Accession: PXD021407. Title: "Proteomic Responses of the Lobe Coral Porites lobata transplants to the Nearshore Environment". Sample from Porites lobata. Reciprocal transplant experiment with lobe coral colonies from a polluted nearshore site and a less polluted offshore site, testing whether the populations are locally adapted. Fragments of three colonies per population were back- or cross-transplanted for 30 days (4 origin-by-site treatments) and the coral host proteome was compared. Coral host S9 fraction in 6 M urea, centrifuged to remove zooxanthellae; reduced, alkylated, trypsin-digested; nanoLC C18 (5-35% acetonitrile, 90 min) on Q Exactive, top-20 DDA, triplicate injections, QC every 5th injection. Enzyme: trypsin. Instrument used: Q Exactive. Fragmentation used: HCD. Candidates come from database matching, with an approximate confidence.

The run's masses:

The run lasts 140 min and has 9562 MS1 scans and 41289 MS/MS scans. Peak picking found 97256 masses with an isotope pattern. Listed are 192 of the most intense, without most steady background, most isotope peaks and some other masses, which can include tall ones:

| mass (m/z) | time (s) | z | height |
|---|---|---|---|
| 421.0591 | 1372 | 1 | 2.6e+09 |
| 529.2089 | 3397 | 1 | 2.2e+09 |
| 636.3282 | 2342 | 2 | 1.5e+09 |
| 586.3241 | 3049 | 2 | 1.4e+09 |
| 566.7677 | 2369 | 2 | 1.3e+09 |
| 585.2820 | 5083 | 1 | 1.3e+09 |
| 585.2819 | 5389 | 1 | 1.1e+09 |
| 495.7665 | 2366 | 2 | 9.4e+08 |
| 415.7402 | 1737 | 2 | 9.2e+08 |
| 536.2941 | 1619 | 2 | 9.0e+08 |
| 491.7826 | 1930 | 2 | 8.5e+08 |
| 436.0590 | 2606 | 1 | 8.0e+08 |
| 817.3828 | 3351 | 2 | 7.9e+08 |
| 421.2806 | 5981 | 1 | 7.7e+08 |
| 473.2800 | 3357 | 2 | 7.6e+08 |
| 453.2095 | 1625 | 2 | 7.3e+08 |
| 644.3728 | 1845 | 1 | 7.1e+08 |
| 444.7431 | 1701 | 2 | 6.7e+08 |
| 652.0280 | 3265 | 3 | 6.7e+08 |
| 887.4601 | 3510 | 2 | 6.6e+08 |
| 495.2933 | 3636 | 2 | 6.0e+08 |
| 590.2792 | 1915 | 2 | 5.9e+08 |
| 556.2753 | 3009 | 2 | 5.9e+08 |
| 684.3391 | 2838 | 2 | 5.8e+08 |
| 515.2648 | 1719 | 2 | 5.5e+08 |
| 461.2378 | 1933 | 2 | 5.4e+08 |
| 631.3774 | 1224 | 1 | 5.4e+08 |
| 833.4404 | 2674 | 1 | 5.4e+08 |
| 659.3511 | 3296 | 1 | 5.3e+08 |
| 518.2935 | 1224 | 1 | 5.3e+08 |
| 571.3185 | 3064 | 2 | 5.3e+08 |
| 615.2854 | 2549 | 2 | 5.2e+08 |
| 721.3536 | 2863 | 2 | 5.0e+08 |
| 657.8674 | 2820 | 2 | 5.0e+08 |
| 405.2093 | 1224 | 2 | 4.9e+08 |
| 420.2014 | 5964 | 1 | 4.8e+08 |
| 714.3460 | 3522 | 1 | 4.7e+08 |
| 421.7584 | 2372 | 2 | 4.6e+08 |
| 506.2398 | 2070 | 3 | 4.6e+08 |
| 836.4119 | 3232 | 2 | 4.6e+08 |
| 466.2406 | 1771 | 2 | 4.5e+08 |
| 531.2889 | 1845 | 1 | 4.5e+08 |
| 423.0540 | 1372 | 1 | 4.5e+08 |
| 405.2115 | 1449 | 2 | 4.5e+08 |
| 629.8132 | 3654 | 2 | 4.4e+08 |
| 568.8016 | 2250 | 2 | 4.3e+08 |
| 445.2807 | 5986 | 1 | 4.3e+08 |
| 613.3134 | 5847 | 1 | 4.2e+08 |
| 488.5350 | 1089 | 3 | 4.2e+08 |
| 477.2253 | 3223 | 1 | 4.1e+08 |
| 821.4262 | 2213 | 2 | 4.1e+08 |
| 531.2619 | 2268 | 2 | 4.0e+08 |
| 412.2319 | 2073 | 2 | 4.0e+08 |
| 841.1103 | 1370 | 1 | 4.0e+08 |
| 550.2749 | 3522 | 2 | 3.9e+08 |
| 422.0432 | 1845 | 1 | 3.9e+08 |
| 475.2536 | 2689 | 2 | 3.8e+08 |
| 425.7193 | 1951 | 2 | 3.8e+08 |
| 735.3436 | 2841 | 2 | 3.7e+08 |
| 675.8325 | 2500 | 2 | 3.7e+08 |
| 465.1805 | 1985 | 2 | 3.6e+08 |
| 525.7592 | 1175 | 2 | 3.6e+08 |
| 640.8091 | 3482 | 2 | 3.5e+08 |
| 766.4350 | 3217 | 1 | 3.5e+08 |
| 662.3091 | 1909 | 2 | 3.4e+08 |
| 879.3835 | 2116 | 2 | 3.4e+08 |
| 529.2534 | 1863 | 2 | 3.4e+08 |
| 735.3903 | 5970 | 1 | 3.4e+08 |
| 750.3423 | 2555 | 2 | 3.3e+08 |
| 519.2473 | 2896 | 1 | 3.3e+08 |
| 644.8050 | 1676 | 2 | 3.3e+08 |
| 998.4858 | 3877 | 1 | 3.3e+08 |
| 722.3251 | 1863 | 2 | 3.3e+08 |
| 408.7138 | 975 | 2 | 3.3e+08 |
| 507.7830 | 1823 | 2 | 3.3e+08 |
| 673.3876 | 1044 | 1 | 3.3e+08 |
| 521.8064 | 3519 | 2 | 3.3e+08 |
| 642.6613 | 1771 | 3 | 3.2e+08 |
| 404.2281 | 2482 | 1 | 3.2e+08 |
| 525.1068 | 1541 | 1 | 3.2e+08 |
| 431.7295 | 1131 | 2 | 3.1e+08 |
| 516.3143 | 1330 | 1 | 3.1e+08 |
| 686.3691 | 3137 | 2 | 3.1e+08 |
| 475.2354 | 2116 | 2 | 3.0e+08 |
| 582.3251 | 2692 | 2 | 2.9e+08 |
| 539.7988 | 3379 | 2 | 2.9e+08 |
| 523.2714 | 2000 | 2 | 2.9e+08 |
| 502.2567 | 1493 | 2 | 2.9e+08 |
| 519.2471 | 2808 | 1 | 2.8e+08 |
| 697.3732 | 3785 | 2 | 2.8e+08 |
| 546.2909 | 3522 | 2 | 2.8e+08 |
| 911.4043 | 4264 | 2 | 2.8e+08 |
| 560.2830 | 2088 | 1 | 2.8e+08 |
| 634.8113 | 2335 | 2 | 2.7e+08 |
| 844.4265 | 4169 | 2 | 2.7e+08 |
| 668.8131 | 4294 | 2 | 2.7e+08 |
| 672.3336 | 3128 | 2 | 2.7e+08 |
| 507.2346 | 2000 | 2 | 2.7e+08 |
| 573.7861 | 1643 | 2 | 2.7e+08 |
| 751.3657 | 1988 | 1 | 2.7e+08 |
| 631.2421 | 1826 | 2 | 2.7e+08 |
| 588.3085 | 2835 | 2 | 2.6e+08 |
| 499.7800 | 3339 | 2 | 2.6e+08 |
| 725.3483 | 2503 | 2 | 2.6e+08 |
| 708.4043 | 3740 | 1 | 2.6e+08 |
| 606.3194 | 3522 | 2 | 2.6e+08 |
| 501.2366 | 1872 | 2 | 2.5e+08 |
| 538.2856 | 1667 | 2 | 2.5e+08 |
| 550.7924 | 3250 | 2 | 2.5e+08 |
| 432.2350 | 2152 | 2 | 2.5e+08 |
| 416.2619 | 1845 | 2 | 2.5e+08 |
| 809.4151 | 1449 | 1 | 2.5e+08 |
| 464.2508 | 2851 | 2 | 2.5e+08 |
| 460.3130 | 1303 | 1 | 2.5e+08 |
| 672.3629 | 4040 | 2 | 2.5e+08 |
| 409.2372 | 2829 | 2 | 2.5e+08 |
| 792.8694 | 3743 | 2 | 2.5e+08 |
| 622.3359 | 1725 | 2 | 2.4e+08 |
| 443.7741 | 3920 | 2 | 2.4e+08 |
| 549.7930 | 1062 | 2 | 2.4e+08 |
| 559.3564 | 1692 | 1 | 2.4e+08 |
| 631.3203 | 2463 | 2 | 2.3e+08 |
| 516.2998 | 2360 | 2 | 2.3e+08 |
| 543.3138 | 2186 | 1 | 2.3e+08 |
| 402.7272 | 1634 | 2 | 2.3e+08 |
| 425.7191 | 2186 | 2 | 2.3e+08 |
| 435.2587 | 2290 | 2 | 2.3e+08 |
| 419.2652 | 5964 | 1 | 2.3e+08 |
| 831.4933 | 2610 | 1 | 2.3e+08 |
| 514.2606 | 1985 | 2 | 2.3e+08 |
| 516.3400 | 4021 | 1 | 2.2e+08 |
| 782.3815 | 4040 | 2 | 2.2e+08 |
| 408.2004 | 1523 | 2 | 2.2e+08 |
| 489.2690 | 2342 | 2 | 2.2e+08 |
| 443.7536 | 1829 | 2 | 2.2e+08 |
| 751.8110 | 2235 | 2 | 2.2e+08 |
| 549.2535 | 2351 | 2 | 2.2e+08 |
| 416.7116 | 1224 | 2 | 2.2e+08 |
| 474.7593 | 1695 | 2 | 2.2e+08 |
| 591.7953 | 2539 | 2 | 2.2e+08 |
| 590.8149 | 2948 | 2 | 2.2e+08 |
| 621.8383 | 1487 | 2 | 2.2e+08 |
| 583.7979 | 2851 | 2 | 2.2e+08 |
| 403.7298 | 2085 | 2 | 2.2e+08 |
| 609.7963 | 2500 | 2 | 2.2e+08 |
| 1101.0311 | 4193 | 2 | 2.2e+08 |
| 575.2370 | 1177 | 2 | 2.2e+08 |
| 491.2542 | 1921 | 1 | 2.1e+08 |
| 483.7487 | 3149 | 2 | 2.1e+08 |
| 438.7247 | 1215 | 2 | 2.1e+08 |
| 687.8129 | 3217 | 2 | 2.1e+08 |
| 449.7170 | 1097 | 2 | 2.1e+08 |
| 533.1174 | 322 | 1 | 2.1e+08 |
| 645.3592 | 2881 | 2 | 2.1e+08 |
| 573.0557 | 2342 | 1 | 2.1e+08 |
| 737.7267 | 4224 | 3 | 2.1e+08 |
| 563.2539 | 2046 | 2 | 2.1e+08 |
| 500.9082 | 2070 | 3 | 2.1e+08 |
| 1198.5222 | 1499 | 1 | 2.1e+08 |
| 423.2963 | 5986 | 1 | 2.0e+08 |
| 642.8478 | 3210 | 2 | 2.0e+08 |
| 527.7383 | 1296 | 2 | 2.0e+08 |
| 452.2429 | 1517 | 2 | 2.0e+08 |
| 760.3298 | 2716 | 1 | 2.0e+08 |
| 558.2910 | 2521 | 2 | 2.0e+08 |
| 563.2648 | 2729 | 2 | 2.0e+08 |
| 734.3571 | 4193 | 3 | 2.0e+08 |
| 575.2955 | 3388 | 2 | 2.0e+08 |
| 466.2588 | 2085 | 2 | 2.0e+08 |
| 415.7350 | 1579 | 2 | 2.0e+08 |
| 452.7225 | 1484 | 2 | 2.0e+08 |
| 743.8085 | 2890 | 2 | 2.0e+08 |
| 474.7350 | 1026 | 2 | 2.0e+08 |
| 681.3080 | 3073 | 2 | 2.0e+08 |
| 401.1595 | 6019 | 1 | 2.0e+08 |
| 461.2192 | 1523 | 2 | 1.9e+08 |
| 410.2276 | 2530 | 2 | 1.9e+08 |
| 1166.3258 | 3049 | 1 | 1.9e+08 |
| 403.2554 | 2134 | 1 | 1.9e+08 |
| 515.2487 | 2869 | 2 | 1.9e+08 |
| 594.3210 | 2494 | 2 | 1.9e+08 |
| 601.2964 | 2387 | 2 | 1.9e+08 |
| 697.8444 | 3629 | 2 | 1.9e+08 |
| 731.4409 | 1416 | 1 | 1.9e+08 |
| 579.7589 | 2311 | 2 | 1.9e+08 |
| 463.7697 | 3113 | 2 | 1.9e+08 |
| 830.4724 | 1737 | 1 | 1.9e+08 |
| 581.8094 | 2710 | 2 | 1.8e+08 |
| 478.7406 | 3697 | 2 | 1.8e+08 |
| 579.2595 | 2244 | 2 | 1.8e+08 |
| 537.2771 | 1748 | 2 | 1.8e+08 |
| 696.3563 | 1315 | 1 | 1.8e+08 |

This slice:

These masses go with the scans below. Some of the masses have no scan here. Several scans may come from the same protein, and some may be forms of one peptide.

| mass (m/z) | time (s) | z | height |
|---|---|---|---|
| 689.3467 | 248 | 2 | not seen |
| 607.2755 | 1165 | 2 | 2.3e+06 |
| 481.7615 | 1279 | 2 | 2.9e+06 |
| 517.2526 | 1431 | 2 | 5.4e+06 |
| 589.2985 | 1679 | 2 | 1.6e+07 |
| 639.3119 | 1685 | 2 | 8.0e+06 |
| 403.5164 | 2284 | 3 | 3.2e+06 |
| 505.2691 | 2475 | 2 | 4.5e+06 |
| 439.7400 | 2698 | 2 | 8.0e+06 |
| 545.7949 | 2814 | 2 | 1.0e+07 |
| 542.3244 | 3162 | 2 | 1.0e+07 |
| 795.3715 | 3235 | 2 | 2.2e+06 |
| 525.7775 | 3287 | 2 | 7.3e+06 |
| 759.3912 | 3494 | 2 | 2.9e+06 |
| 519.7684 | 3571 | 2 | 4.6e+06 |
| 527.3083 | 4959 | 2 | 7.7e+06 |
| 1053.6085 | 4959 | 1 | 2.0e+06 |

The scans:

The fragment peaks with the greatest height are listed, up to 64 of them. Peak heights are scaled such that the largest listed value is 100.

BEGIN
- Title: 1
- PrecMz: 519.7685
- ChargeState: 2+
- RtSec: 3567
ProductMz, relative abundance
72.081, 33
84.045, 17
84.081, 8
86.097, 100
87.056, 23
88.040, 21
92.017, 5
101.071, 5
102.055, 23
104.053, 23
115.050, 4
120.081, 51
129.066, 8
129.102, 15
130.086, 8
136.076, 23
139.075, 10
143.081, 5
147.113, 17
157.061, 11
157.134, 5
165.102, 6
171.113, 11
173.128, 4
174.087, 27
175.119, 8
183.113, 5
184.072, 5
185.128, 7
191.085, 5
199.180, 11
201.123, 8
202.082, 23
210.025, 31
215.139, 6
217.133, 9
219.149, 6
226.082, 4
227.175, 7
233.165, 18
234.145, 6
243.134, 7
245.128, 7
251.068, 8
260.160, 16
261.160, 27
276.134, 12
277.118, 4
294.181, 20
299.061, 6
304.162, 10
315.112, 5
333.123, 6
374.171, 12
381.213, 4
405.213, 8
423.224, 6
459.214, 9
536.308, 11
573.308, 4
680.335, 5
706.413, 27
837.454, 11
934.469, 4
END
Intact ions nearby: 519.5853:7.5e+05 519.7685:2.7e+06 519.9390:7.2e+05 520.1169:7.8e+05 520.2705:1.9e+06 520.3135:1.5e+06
Matched peaks: Imm-E-18 at 84.045, Imm-K-17 at 84.081, Imm-L/I at 86.097, a1 at 87.056, Imm-E at 102.055, Imm-M at 104.053, Imm-F at 120.081, y1-18 at 129.102, y1-17 at 130.086, y1 at 147.113, int. GL at 171.113, a2 at 174.087, b2-18 at 184.072, int. LI-28 at 199.180, b2 at 202.082, int. IE-28 at 215.139, int. LI at 227.175, int. IE at 243.134, int. EF at 277.118, y2 at 294.181, b3-18 at 315.112, b3 at 333.123, y3-18 at 405.213, y3 at 423.224, y4 at 536.308, y6 at 706.413, y7 at 837.454
Peptide: NSMGLIEFK [99%]
Protein: BRO1 domain-containing protein (PLOB_00010424, A0ABN8QSV1)

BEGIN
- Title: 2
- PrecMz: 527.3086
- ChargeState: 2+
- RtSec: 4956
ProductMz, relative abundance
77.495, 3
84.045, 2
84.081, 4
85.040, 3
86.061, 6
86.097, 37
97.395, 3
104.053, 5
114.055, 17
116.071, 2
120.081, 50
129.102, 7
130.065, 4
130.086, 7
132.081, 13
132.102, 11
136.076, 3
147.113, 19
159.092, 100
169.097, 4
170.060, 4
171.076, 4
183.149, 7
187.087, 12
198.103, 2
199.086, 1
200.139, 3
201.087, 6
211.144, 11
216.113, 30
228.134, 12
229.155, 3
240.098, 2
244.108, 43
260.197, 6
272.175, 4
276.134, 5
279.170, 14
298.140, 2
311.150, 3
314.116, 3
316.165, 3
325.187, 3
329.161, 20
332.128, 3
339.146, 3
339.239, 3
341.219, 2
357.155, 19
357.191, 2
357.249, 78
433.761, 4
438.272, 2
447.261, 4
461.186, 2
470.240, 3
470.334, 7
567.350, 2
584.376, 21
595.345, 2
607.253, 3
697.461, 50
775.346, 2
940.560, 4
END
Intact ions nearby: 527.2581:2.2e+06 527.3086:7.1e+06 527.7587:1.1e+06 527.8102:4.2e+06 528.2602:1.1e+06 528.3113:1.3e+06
Matched peaks: Imm-K-17 at 84.081, a1 at 86.061, Imm-L/I at 86.097, b1 at 114.055, y1-18 at 129.102, y1-17 at 130.086, y1 at 147.113, Imm-W at 159.092, b2 at 171.076, int. IP-28 at 183.149, int. IN-28 at 200.139, int. IP at 211.144, int. GW-28 at 216.113, int. IN at 228.134, int. GW at 244.108, y2 at 260.197, int. NIP at 325.187, a3 at 329.161, b3-18 at 339.146, y3-18 at 339.239, int. INI at 341.219, b3 at 357.155, int. GWI at 357.191, y3 at 357.249, y7-17(2+) at 433.761, int. INIP at 438.272, b4 at 470.240, y4 at 470.334, y5-17 at 567.350, y5 at 584.376, y6 at 697.461, y8 at 940.560
Peptide: (+42.01)-AGWINIPLK [99%]
Protein: BRO1 domain-containing protein (PLOB_00010424, A0ABN8QSV1)

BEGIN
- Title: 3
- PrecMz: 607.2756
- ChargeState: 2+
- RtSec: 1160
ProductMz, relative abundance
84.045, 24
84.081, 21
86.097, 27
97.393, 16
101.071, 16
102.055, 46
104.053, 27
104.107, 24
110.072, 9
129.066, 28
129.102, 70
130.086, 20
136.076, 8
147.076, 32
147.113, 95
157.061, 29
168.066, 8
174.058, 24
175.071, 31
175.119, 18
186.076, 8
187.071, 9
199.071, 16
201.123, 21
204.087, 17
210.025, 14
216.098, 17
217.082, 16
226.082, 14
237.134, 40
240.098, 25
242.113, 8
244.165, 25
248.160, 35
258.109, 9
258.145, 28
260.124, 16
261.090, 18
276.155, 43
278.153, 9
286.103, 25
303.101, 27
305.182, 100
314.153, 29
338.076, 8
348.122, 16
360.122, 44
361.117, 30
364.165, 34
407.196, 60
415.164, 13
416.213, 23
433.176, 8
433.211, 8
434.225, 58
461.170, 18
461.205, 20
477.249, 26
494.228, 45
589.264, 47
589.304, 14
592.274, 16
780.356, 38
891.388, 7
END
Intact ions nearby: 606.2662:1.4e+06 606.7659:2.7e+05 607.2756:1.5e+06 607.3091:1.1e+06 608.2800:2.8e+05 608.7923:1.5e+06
Matched peaks: no ion series assigned
Peptide: none found

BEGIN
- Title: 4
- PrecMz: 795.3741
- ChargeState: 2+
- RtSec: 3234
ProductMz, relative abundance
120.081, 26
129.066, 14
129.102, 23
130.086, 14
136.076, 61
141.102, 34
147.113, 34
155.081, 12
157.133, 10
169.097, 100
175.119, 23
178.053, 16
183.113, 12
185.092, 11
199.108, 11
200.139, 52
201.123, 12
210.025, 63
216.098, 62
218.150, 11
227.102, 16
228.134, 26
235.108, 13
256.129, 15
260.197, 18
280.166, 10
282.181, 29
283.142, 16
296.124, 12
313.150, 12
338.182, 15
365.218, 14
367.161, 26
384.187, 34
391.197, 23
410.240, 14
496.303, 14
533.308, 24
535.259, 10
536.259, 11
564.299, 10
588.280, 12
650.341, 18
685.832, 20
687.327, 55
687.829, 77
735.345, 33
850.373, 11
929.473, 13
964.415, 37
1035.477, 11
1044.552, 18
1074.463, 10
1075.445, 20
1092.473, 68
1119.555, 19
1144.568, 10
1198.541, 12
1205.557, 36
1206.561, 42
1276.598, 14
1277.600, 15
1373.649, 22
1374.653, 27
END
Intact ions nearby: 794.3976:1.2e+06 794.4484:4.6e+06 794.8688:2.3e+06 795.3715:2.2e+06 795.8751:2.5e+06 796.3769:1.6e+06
Matched peaks: y1 at 175.119, b2 at 199.108, b3-18 at 296.124, b4-18 at 367.161, y12-18(2+) at 687.327, y12-18(2+) M+1 at 687.829, y8 at 964.415, y9-18 at 1074.463, y9-17 at 1075.445, y9 at 1092.473, y10 at 1205.557, y10 M+1 at 1206.561, y11 at 1276.598, y11 M+1 at 1277.600
Peptide: TPDAIQSGGEC(+57.02)WLR [80%]

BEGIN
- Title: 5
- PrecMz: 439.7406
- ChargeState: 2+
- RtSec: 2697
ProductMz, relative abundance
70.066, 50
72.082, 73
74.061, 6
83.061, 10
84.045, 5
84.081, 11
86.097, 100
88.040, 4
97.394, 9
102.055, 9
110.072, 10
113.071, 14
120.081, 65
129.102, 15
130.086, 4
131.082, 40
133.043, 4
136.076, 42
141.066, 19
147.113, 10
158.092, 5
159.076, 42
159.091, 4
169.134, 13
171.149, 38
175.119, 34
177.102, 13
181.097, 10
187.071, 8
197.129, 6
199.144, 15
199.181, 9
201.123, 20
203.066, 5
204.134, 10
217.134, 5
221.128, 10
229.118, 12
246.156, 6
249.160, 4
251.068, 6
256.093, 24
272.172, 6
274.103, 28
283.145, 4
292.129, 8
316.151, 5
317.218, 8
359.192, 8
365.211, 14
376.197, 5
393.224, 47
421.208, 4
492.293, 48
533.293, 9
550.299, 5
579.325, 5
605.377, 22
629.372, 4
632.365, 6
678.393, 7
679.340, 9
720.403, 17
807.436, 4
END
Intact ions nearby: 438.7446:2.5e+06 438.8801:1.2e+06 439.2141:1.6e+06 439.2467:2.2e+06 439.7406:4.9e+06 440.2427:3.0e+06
Matched peaks: Imm-V at 72.082, Imm-L/I at 86.097, Imm-D at 88.040, Imm-F at 120.081, a2 at 131.082, b2-18 at 141.066, y1-17 at 158.092, b2 at 159.076, y1 at 175.119, int. DL-28 at 201.123, int. SD at 203.066, int. DL at 229.118, y2 at 246.156, b3-18 at 256.093, b3 at 274.103, int. SDL at 316.151, y3-17 at 376.197, y3 at 393.224, y4 at 492.293, y5 at 605.377, y6 at 720.403, y7 at 807.436
Peptide: ASDLVFAR [99%]
Protein: BRO1 domain-containing protein (PLOB_00010424, A0ABN8QSV1)

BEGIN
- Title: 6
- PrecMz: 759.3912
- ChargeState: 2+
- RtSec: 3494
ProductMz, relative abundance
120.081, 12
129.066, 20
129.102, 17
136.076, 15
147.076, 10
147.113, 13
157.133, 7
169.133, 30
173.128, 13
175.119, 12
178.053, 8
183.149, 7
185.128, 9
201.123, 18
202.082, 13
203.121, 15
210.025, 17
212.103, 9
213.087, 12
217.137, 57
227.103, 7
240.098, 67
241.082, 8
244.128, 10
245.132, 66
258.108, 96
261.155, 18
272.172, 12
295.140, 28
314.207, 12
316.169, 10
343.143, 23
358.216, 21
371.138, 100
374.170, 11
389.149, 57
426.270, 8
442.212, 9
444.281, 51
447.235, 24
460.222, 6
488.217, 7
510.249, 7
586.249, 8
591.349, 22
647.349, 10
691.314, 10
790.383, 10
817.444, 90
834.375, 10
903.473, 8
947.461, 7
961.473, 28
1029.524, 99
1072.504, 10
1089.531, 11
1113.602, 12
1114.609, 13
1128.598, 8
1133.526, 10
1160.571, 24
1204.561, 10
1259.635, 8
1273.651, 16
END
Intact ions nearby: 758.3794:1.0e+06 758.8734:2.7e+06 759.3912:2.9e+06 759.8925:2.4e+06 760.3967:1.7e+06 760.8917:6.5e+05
Matched peaks: y1-18 at 129.102, y1 at 147.113, a2 at 217.137, y2-17 at 244.128, b2 at 245.132, y2 at 261.155, int. MLA at 316.169, b3 at 358.216, y3 at 447.235, y5 at 647.349, y8 at 961.473, y9-17 at 1072.504, y9 at 1089.531, y10 at 1160.571, y11 at 1273.651
Peptide: IMLAQGQESIWNK [99%]
Protein: BRO1 domain-containing protein (PLOB_00010424, A0ABN8QSV1)

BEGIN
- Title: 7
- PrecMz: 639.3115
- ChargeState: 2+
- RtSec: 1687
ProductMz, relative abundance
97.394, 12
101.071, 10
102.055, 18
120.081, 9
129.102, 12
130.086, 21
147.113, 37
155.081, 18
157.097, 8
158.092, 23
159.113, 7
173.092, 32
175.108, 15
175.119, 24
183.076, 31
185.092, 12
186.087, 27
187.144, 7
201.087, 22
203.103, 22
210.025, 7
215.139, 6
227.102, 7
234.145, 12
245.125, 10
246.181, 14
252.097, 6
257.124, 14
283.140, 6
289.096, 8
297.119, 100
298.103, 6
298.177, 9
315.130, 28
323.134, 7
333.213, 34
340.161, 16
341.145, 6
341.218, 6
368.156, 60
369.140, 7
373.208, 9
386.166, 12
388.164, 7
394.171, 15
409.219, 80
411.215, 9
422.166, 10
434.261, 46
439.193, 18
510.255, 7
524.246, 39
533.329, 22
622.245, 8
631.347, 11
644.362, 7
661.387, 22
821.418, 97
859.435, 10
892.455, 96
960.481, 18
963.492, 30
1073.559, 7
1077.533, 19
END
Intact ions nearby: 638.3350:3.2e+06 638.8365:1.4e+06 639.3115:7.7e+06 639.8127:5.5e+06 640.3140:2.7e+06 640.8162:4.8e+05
Matched peaks: Imm-Q at 101.071, a1 at 102.055, y1-18 at 129.102, y1-17 at 130.086, y1 at 147.113, int. AN-28 at 158.092, a2 at 173.092, b2-18 at 183.076, int. AN at 186.087, b2 at 201.087, y2 at 246.181, int. ANA at 257.124, int. C(+57.02)Q at 289.096, b3-18 at 297.119, b3-17 at 298.103, b3 at 315.130, y3 at 333.213, b4-18 at 368.156, b4-17 at 369.140, b4 at 386.166, int. C(+57.02)QV at 388.164, y7(2+) at 411.215, y4 at 434.261, b5-18 at 439.193, y5 at 533.329, y6-17 at 644.362, y6 at 661.387, y7 at 821.418, y8 at 892.455, y9 at 963.492, y10 at 1077.533
Peptide: EANAAC(+57.02)QVTSVK [99%]
Protein: BRO1 domain-containing protein (PLOB_00010424, A0ABN8QSV1)

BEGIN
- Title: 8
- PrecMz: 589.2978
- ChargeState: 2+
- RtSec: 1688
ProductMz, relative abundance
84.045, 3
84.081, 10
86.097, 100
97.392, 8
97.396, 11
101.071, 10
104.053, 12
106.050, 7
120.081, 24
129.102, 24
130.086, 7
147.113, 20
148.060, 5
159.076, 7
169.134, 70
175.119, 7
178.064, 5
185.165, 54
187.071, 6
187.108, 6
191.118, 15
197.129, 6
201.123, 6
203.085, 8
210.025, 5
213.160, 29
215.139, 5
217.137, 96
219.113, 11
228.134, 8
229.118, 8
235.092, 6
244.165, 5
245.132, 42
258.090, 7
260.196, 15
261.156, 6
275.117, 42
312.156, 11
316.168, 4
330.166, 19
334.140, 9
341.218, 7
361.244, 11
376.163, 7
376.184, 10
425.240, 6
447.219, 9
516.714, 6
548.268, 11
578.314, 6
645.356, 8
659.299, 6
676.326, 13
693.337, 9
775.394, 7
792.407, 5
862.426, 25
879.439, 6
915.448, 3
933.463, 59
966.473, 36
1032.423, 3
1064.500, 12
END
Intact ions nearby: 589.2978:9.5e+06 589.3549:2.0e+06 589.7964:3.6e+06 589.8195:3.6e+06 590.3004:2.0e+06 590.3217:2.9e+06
Matched peaks: Imm-Q-17 at 84.045, Imm-K-17 at 84.081, Imm-L/I at 86.097, Imm-Q at 101.071, Imm-M at 104.053, y1-18 at 129.102, y1-17 at 130.086, y1 at 147.113, int. AS at 159.076, int. SV at 187.108, int. MA at 203.085, a2 at 217.137, int. VQ at 228.134, b2 at 245.132, b3 at 316.168, y3 at 376.184, y4 at 447.219, y5 at 548.268, y6-17 at 659.299, y6 at 676.326, y7 at 775.394, y8 at 862.426, y9-18 at 915.448, y9 at 933.463, y10 at 1064.500
Peptide: IMASVQTANDK [99%]
Protein: BRO1 domain-containing protein (PLOB_00010424, A0ABN8QSV1)

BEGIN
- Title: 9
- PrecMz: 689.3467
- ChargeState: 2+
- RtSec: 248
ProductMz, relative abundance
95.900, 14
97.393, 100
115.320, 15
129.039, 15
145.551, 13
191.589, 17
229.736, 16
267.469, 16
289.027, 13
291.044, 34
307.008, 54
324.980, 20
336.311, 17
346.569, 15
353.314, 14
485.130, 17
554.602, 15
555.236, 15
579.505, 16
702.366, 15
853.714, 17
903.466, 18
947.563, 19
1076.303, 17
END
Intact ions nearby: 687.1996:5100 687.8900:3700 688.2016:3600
Matched peaks: no ion series assigned
Peptide: unknown

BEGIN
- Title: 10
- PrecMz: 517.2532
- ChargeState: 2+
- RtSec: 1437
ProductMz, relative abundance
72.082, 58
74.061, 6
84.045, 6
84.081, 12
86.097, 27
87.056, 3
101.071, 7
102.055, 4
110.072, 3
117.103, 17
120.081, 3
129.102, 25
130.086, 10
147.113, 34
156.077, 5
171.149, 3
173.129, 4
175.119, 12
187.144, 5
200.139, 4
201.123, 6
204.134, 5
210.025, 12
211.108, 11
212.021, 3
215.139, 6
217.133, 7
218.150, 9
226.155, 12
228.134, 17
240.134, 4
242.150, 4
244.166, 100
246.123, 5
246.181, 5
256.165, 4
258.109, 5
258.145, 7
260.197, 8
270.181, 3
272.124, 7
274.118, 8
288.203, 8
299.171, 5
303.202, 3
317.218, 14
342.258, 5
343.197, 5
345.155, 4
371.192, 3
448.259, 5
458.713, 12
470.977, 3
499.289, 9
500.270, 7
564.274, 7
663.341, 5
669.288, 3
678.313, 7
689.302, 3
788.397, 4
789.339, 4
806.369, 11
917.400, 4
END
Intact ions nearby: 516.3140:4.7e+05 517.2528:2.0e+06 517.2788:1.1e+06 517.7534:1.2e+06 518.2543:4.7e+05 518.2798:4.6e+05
Matched peaks: Imm-V at 72.082, Imm-Q-17 at 84.045, Imm-K-17 at 84.081, Imm-Q at 101.071, y1-18 at 129.102, y1-17 at 130.086, y1 at 147.113, a2 at 200.139, b2-17 at 211.108, b2 at 228.134, y2 at 246.181, y3 at 317.218, y4 at 448.259, y8-18(2+) at 458.713, y6 at 678.313, y7-17 at 789.339, y7 at 806.369, y8-17 at 917.400
Peptide: VQQDDMAVK [99%]
Protein: BRO1 domain-containing protein (PLOB_00010424, A0ABN8QSV1)

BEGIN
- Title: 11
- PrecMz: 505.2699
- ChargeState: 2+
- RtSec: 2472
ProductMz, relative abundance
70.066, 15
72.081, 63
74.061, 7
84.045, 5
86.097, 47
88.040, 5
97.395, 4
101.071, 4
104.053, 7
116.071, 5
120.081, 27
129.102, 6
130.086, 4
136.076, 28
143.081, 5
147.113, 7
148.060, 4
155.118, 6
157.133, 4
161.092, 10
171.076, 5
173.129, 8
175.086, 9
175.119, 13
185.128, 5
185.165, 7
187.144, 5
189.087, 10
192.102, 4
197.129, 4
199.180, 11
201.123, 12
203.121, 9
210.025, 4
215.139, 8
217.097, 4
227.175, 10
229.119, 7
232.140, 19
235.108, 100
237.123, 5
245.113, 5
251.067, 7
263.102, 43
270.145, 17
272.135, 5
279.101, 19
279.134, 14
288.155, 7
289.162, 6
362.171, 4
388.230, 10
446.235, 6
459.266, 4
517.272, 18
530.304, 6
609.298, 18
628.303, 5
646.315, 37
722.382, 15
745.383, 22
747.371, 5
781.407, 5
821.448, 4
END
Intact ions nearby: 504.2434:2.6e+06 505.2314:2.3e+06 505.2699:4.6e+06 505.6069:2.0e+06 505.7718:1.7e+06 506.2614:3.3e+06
Matched peaks: Imm-V at 72.081, a1 at 74.061, Imm-L/I at 86.097, Imm-D at 88.040, Imm-Y at 136.076, a2 at 161.092, b2-18 at 171.076, y1 at 175.119, b2 at 189.087, y2 at 232.140, b3-18 at 270.145, b3 at 288.155, y4 at 446.235, y5 at 609.298, y6 at 722.382, y7 at 821.448
Peptide: TSVLYVDGR [99%]
Protein: Glycine N-methyltransferase (PLOB_00041389, A0ABN8PFW6)

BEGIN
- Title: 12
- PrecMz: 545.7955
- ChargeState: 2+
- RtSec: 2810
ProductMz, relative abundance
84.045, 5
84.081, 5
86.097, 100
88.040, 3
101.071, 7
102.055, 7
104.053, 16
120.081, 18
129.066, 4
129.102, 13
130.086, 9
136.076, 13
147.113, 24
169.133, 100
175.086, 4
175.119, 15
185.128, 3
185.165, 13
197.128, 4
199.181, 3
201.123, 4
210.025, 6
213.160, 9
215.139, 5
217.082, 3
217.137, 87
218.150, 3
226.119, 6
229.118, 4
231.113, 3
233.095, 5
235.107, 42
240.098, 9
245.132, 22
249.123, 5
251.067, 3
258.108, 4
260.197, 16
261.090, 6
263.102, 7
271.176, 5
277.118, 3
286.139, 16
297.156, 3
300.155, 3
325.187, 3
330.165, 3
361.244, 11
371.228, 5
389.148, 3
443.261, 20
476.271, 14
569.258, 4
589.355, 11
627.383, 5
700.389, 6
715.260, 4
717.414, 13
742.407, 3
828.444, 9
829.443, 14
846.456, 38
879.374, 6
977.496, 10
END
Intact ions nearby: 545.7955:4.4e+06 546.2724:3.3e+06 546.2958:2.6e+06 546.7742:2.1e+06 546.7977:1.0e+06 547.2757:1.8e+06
Matched peaks: Imm-E-18 at 84.045, Imm-K-17 at 84.081, Imm-L/I at 86.097, Imm-D at 88.040, Imm-Q at 101.071, Imm-E at 102.055, Imm-M at 104.053, y1-18 at 129.102, y1-17 at 130.086, y1 at 147.113, int. TI-18 at 197.128, int. ID-28 at 201.123, int. TI at 215.139, int. DT at 217.082, a2 at 217.137, int. ID at 229.118, int. ME-28 at 233.095, int. EQ-18 at 240.098, b2 at 245.132, int. EQ at 258.108, y2 at 260.197, int. ME at 261.090, int. IDT at 330.165, y3 at 361.244, int. MEQ at 389.148, y4 at 476.271, y5 at 589.355, y6-17 at 700.389, y6 at 717.414, y7-18 at 828.444, y7 at 846.456, y8 at 977.496
Peptide: LMEQIDTIK [99%]
Protein: BRO1 domain-containing protein (PLOB_00010424, A0ABN8QSV1)
Looks chimeric with: DFSDALPQAK [z=2] - y2 at 218.150, b2 at 263.102, y4 at 443.261, y6 at 627.383, y7 at 742.407, y8 at 829.443

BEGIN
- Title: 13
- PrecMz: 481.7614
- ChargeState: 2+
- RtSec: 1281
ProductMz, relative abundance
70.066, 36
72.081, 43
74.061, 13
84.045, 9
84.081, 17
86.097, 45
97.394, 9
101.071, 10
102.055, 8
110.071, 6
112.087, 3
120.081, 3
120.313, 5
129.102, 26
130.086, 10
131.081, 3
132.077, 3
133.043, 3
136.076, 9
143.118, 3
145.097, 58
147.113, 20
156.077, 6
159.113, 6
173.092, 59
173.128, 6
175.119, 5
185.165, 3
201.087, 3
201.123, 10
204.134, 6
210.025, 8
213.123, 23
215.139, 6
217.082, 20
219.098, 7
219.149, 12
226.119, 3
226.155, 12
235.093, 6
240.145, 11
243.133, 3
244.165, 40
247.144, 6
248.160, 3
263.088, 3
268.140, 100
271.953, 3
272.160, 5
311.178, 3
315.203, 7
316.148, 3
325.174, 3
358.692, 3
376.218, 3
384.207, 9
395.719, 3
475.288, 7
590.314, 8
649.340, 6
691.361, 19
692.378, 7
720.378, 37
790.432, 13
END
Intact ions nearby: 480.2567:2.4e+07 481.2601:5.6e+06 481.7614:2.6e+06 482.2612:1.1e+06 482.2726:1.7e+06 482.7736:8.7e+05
Matched peaks: Imm-V at 72.081, a1 at 74.061, Imm-Q-17 at 84.045, Imm-K-17 at 84.081, Imm-Q at 101.071, y1-18 at 129.102, y1-17 at 130.086, a2 at 145.097, y1 at 147.113, b2 at 173.092, a3 at 244.165, y2 at 248.160, b3 at 272.160, int. VTD at 316.148, y3 at 376.218, y7(2+) at 395.719, y4 at 475.288, y5 at 590.314, y6 at 691.361, y7 at 790.432
Peptide: TAVTDVQTK [99%]
Protein: ATPase AAA-type core domain-containing protein (PLOB_00042964, A0ABN8N1G5)

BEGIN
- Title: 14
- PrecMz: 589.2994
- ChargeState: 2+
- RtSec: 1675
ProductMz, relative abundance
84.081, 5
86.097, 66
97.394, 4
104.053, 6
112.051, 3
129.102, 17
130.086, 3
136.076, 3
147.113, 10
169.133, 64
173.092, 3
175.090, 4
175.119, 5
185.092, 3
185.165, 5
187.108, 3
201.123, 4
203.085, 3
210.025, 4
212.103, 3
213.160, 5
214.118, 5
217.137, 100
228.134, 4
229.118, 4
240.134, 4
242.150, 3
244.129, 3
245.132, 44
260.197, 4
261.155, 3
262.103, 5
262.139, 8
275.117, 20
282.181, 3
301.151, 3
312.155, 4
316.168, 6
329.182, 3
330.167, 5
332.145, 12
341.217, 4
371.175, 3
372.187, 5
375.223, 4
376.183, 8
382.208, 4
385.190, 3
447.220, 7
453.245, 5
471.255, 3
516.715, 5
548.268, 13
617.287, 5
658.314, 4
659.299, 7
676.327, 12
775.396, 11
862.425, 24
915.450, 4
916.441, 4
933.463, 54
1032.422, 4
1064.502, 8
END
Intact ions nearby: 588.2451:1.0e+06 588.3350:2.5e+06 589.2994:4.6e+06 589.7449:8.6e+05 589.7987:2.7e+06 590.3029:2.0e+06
Same precursor as scan 8 and at about the same time. Recurring here: that scan's y3, y4, y5, y6, y7, y8, y9 and y10.
Matched peaks: Imm-K-17 at 84.081, Imm-L/I at 86.097, Imm-M at 104.053, y1-18 at 129.102, y1-17 at 130.086, y1 at 147.113, int. TA at 173.092, int. MA-28 at 175.090, int. SV at 187.108, int. MA at 203.085, a2 at 217.137, int. VQ at 228.134, y2-18 at 244.129, b2 at 245.132, y2 at 262.139, int. QTA at 301.151, b3 at 316.168, int. VQT at 329.182, y3 at 376.183, b4-18 at 385.190, y4 at 447.220, y5 at 548.268, y6-18 at 658.314, y6-17 at 659.299, y6 at 676.327, y7 at 775.396, y8 at 862.425, y9-18 at 915.450, y9 at 933.463, y10 at 1064.502
Peptide: IMASVQTANDK [99%]
Protein: BRO1 domain-containing protein (PLOB_00010424, A0ABN8QSV1)

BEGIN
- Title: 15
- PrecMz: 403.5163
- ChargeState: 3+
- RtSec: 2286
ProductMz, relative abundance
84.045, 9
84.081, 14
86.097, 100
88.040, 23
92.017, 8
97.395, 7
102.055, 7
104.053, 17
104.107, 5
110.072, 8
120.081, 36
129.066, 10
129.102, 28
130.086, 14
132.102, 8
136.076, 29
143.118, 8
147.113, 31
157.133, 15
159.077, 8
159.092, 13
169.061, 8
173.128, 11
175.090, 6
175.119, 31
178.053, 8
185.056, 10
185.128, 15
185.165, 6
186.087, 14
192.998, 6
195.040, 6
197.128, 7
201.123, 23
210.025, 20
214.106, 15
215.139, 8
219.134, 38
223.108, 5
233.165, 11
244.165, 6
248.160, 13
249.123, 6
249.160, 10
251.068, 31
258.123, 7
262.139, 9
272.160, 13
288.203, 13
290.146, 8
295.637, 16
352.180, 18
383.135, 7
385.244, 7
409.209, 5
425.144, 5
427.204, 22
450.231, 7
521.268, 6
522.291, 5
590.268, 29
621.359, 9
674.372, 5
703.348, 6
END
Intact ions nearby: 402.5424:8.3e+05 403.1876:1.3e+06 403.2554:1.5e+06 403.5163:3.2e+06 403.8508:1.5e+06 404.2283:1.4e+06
Matched peaks: Imm-E-18 at 84.045, Imm-L/I at 86.097, a1 at 88.040, Imm-E at 102.055, Imm-H at 110.072, Imm-F at 120.081, Imm-Y at 136.076, y1 at 175.119, y3(2+) at 214.106, y2 at 290.146, y4(2+) at 295.637, y5(2+) at 352.180, y3 at 427.204, y4 at 590.268, y5 at 703.348
Peptide: DNEFIYHDR [99%]
Protein: BRO1 domain-containing protein (PLOB_00010424, A0ABN8QSV1)

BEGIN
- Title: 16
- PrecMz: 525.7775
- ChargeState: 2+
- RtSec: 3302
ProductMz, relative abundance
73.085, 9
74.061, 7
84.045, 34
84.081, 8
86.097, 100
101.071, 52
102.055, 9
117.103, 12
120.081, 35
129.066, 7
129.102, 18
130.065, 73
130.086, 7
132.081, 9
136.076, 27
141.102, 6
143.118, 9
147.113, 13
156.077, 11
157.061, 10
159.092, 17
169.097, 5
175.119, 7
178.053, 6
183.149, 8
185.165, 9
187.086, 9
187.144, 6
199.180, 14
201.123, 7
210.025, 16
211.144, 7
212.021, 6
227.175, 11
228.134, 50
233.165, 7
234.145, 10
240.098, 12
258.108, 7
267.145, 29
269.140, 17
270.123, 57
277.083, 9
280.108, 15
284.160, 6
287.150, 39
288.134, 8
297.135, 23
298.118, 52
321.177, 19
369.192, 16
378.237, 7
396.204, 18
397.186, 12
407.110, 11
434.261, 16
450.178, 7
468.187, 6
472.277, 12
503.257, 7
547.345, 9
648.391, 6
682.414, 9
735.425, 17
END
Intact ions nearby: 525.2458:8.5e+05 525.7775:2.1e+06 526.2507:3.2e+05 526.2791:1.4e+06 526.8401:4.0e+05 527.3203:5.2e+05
Matched peaks: Imm-T at 74.061, Imm-E-18 at 84.045, Imm-K-17 at 84.081, Imm-L/I at 86.097, a1 at 102.055, y1-18 at 129.102, y1-17 at 130.086, y1 at 147.113, Imm-W at 159.092, y2 at 234.145, a2 at 288.134, b2-18 at 298.118, y3 at 321.177, y4 at 434.261, y5 at 547.345, y6 at 648.391, y7 at 735.425
Peptide: EWSTILSSK [99%]
Protein: BRO1 domain-containing protein (PLOB_00010424, A0ABN8QSV1)

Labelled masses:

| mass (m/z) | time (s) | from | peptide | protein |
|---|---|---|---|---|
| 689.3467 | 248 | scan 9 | not assigned | - |
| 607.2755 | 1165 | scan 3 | not assigned | - |
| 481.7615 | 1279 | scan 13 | TAVTDVQTK | ATPase AAA-type core domain-containing protein (A0ABN8N1G5) |
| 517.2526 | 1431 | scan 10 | VQQDDMAVK | BRO1 domain-containing protein (A0ABN8QSV1) |
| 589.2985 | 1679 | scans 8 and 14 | IMASVQTANDK | BRO1 domain-containing protein (A0ABN8QSV1) |
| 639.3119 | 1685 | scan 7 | EANAAC(+57.02)QVTSVK | BRO1 domain-containing protein (A0ABN8QSV1) |
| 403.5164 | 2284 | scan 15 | DNEFIYHDR | BRO1 domain-containing protein (A0ABN8QSV1) |
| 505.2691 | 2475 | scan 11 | TSVLYVDGR | Glycine N-methyltransferase (A0ABN8PFW6) |
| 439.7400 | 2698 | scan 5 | ASDLVFAR | BRO1 domain-containing protein (A0ABN8QSV1) |
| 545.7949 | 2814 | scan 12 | LMEQIDTIK | BRO1 domain-containing protein (A0ABN8QSV1) |
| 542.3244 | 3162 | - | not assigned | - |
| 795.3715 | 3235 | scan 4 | TPDAIQSGGEC(+57.02)WLR (uncertain) | - |
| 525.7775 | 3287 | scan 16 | EWSTILSSK | BRO1 domain-containing protein (A0ABN8QSV1) |
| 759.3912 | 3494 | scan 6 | IMLAQGQESIWNK | BRO1 domain-containing protein (A0ABN8QSV1) |
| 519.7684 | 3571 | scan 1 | NSMGLIEFK | BRO1 domain-containing protein (A0ABN8QSV1) |
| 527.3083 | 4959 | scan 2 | (+42.01)-AGWINIPLK | BRO1 domain-containing protein (A0ABN8QSV1) |
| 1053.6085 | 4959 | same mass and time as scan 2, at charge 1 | (+42.01)-AGWINIPLK | BRO1 domain-containing protein (A0ABN8QSV1) |

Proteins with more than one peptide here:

- Scans 1, 2, 5, 6, 7, 8, 10, 12, 14, 15 and 16: 10 peptides of BRO1 domain-containing protein (PLOB_00010424, A0ABN8QSV1). These scans cover residues 2-10, 187-199, 223-234, 240-248, 290-298, 314-322, 556-564, 576-584, 627-637 and 693-700 of its 846 residues.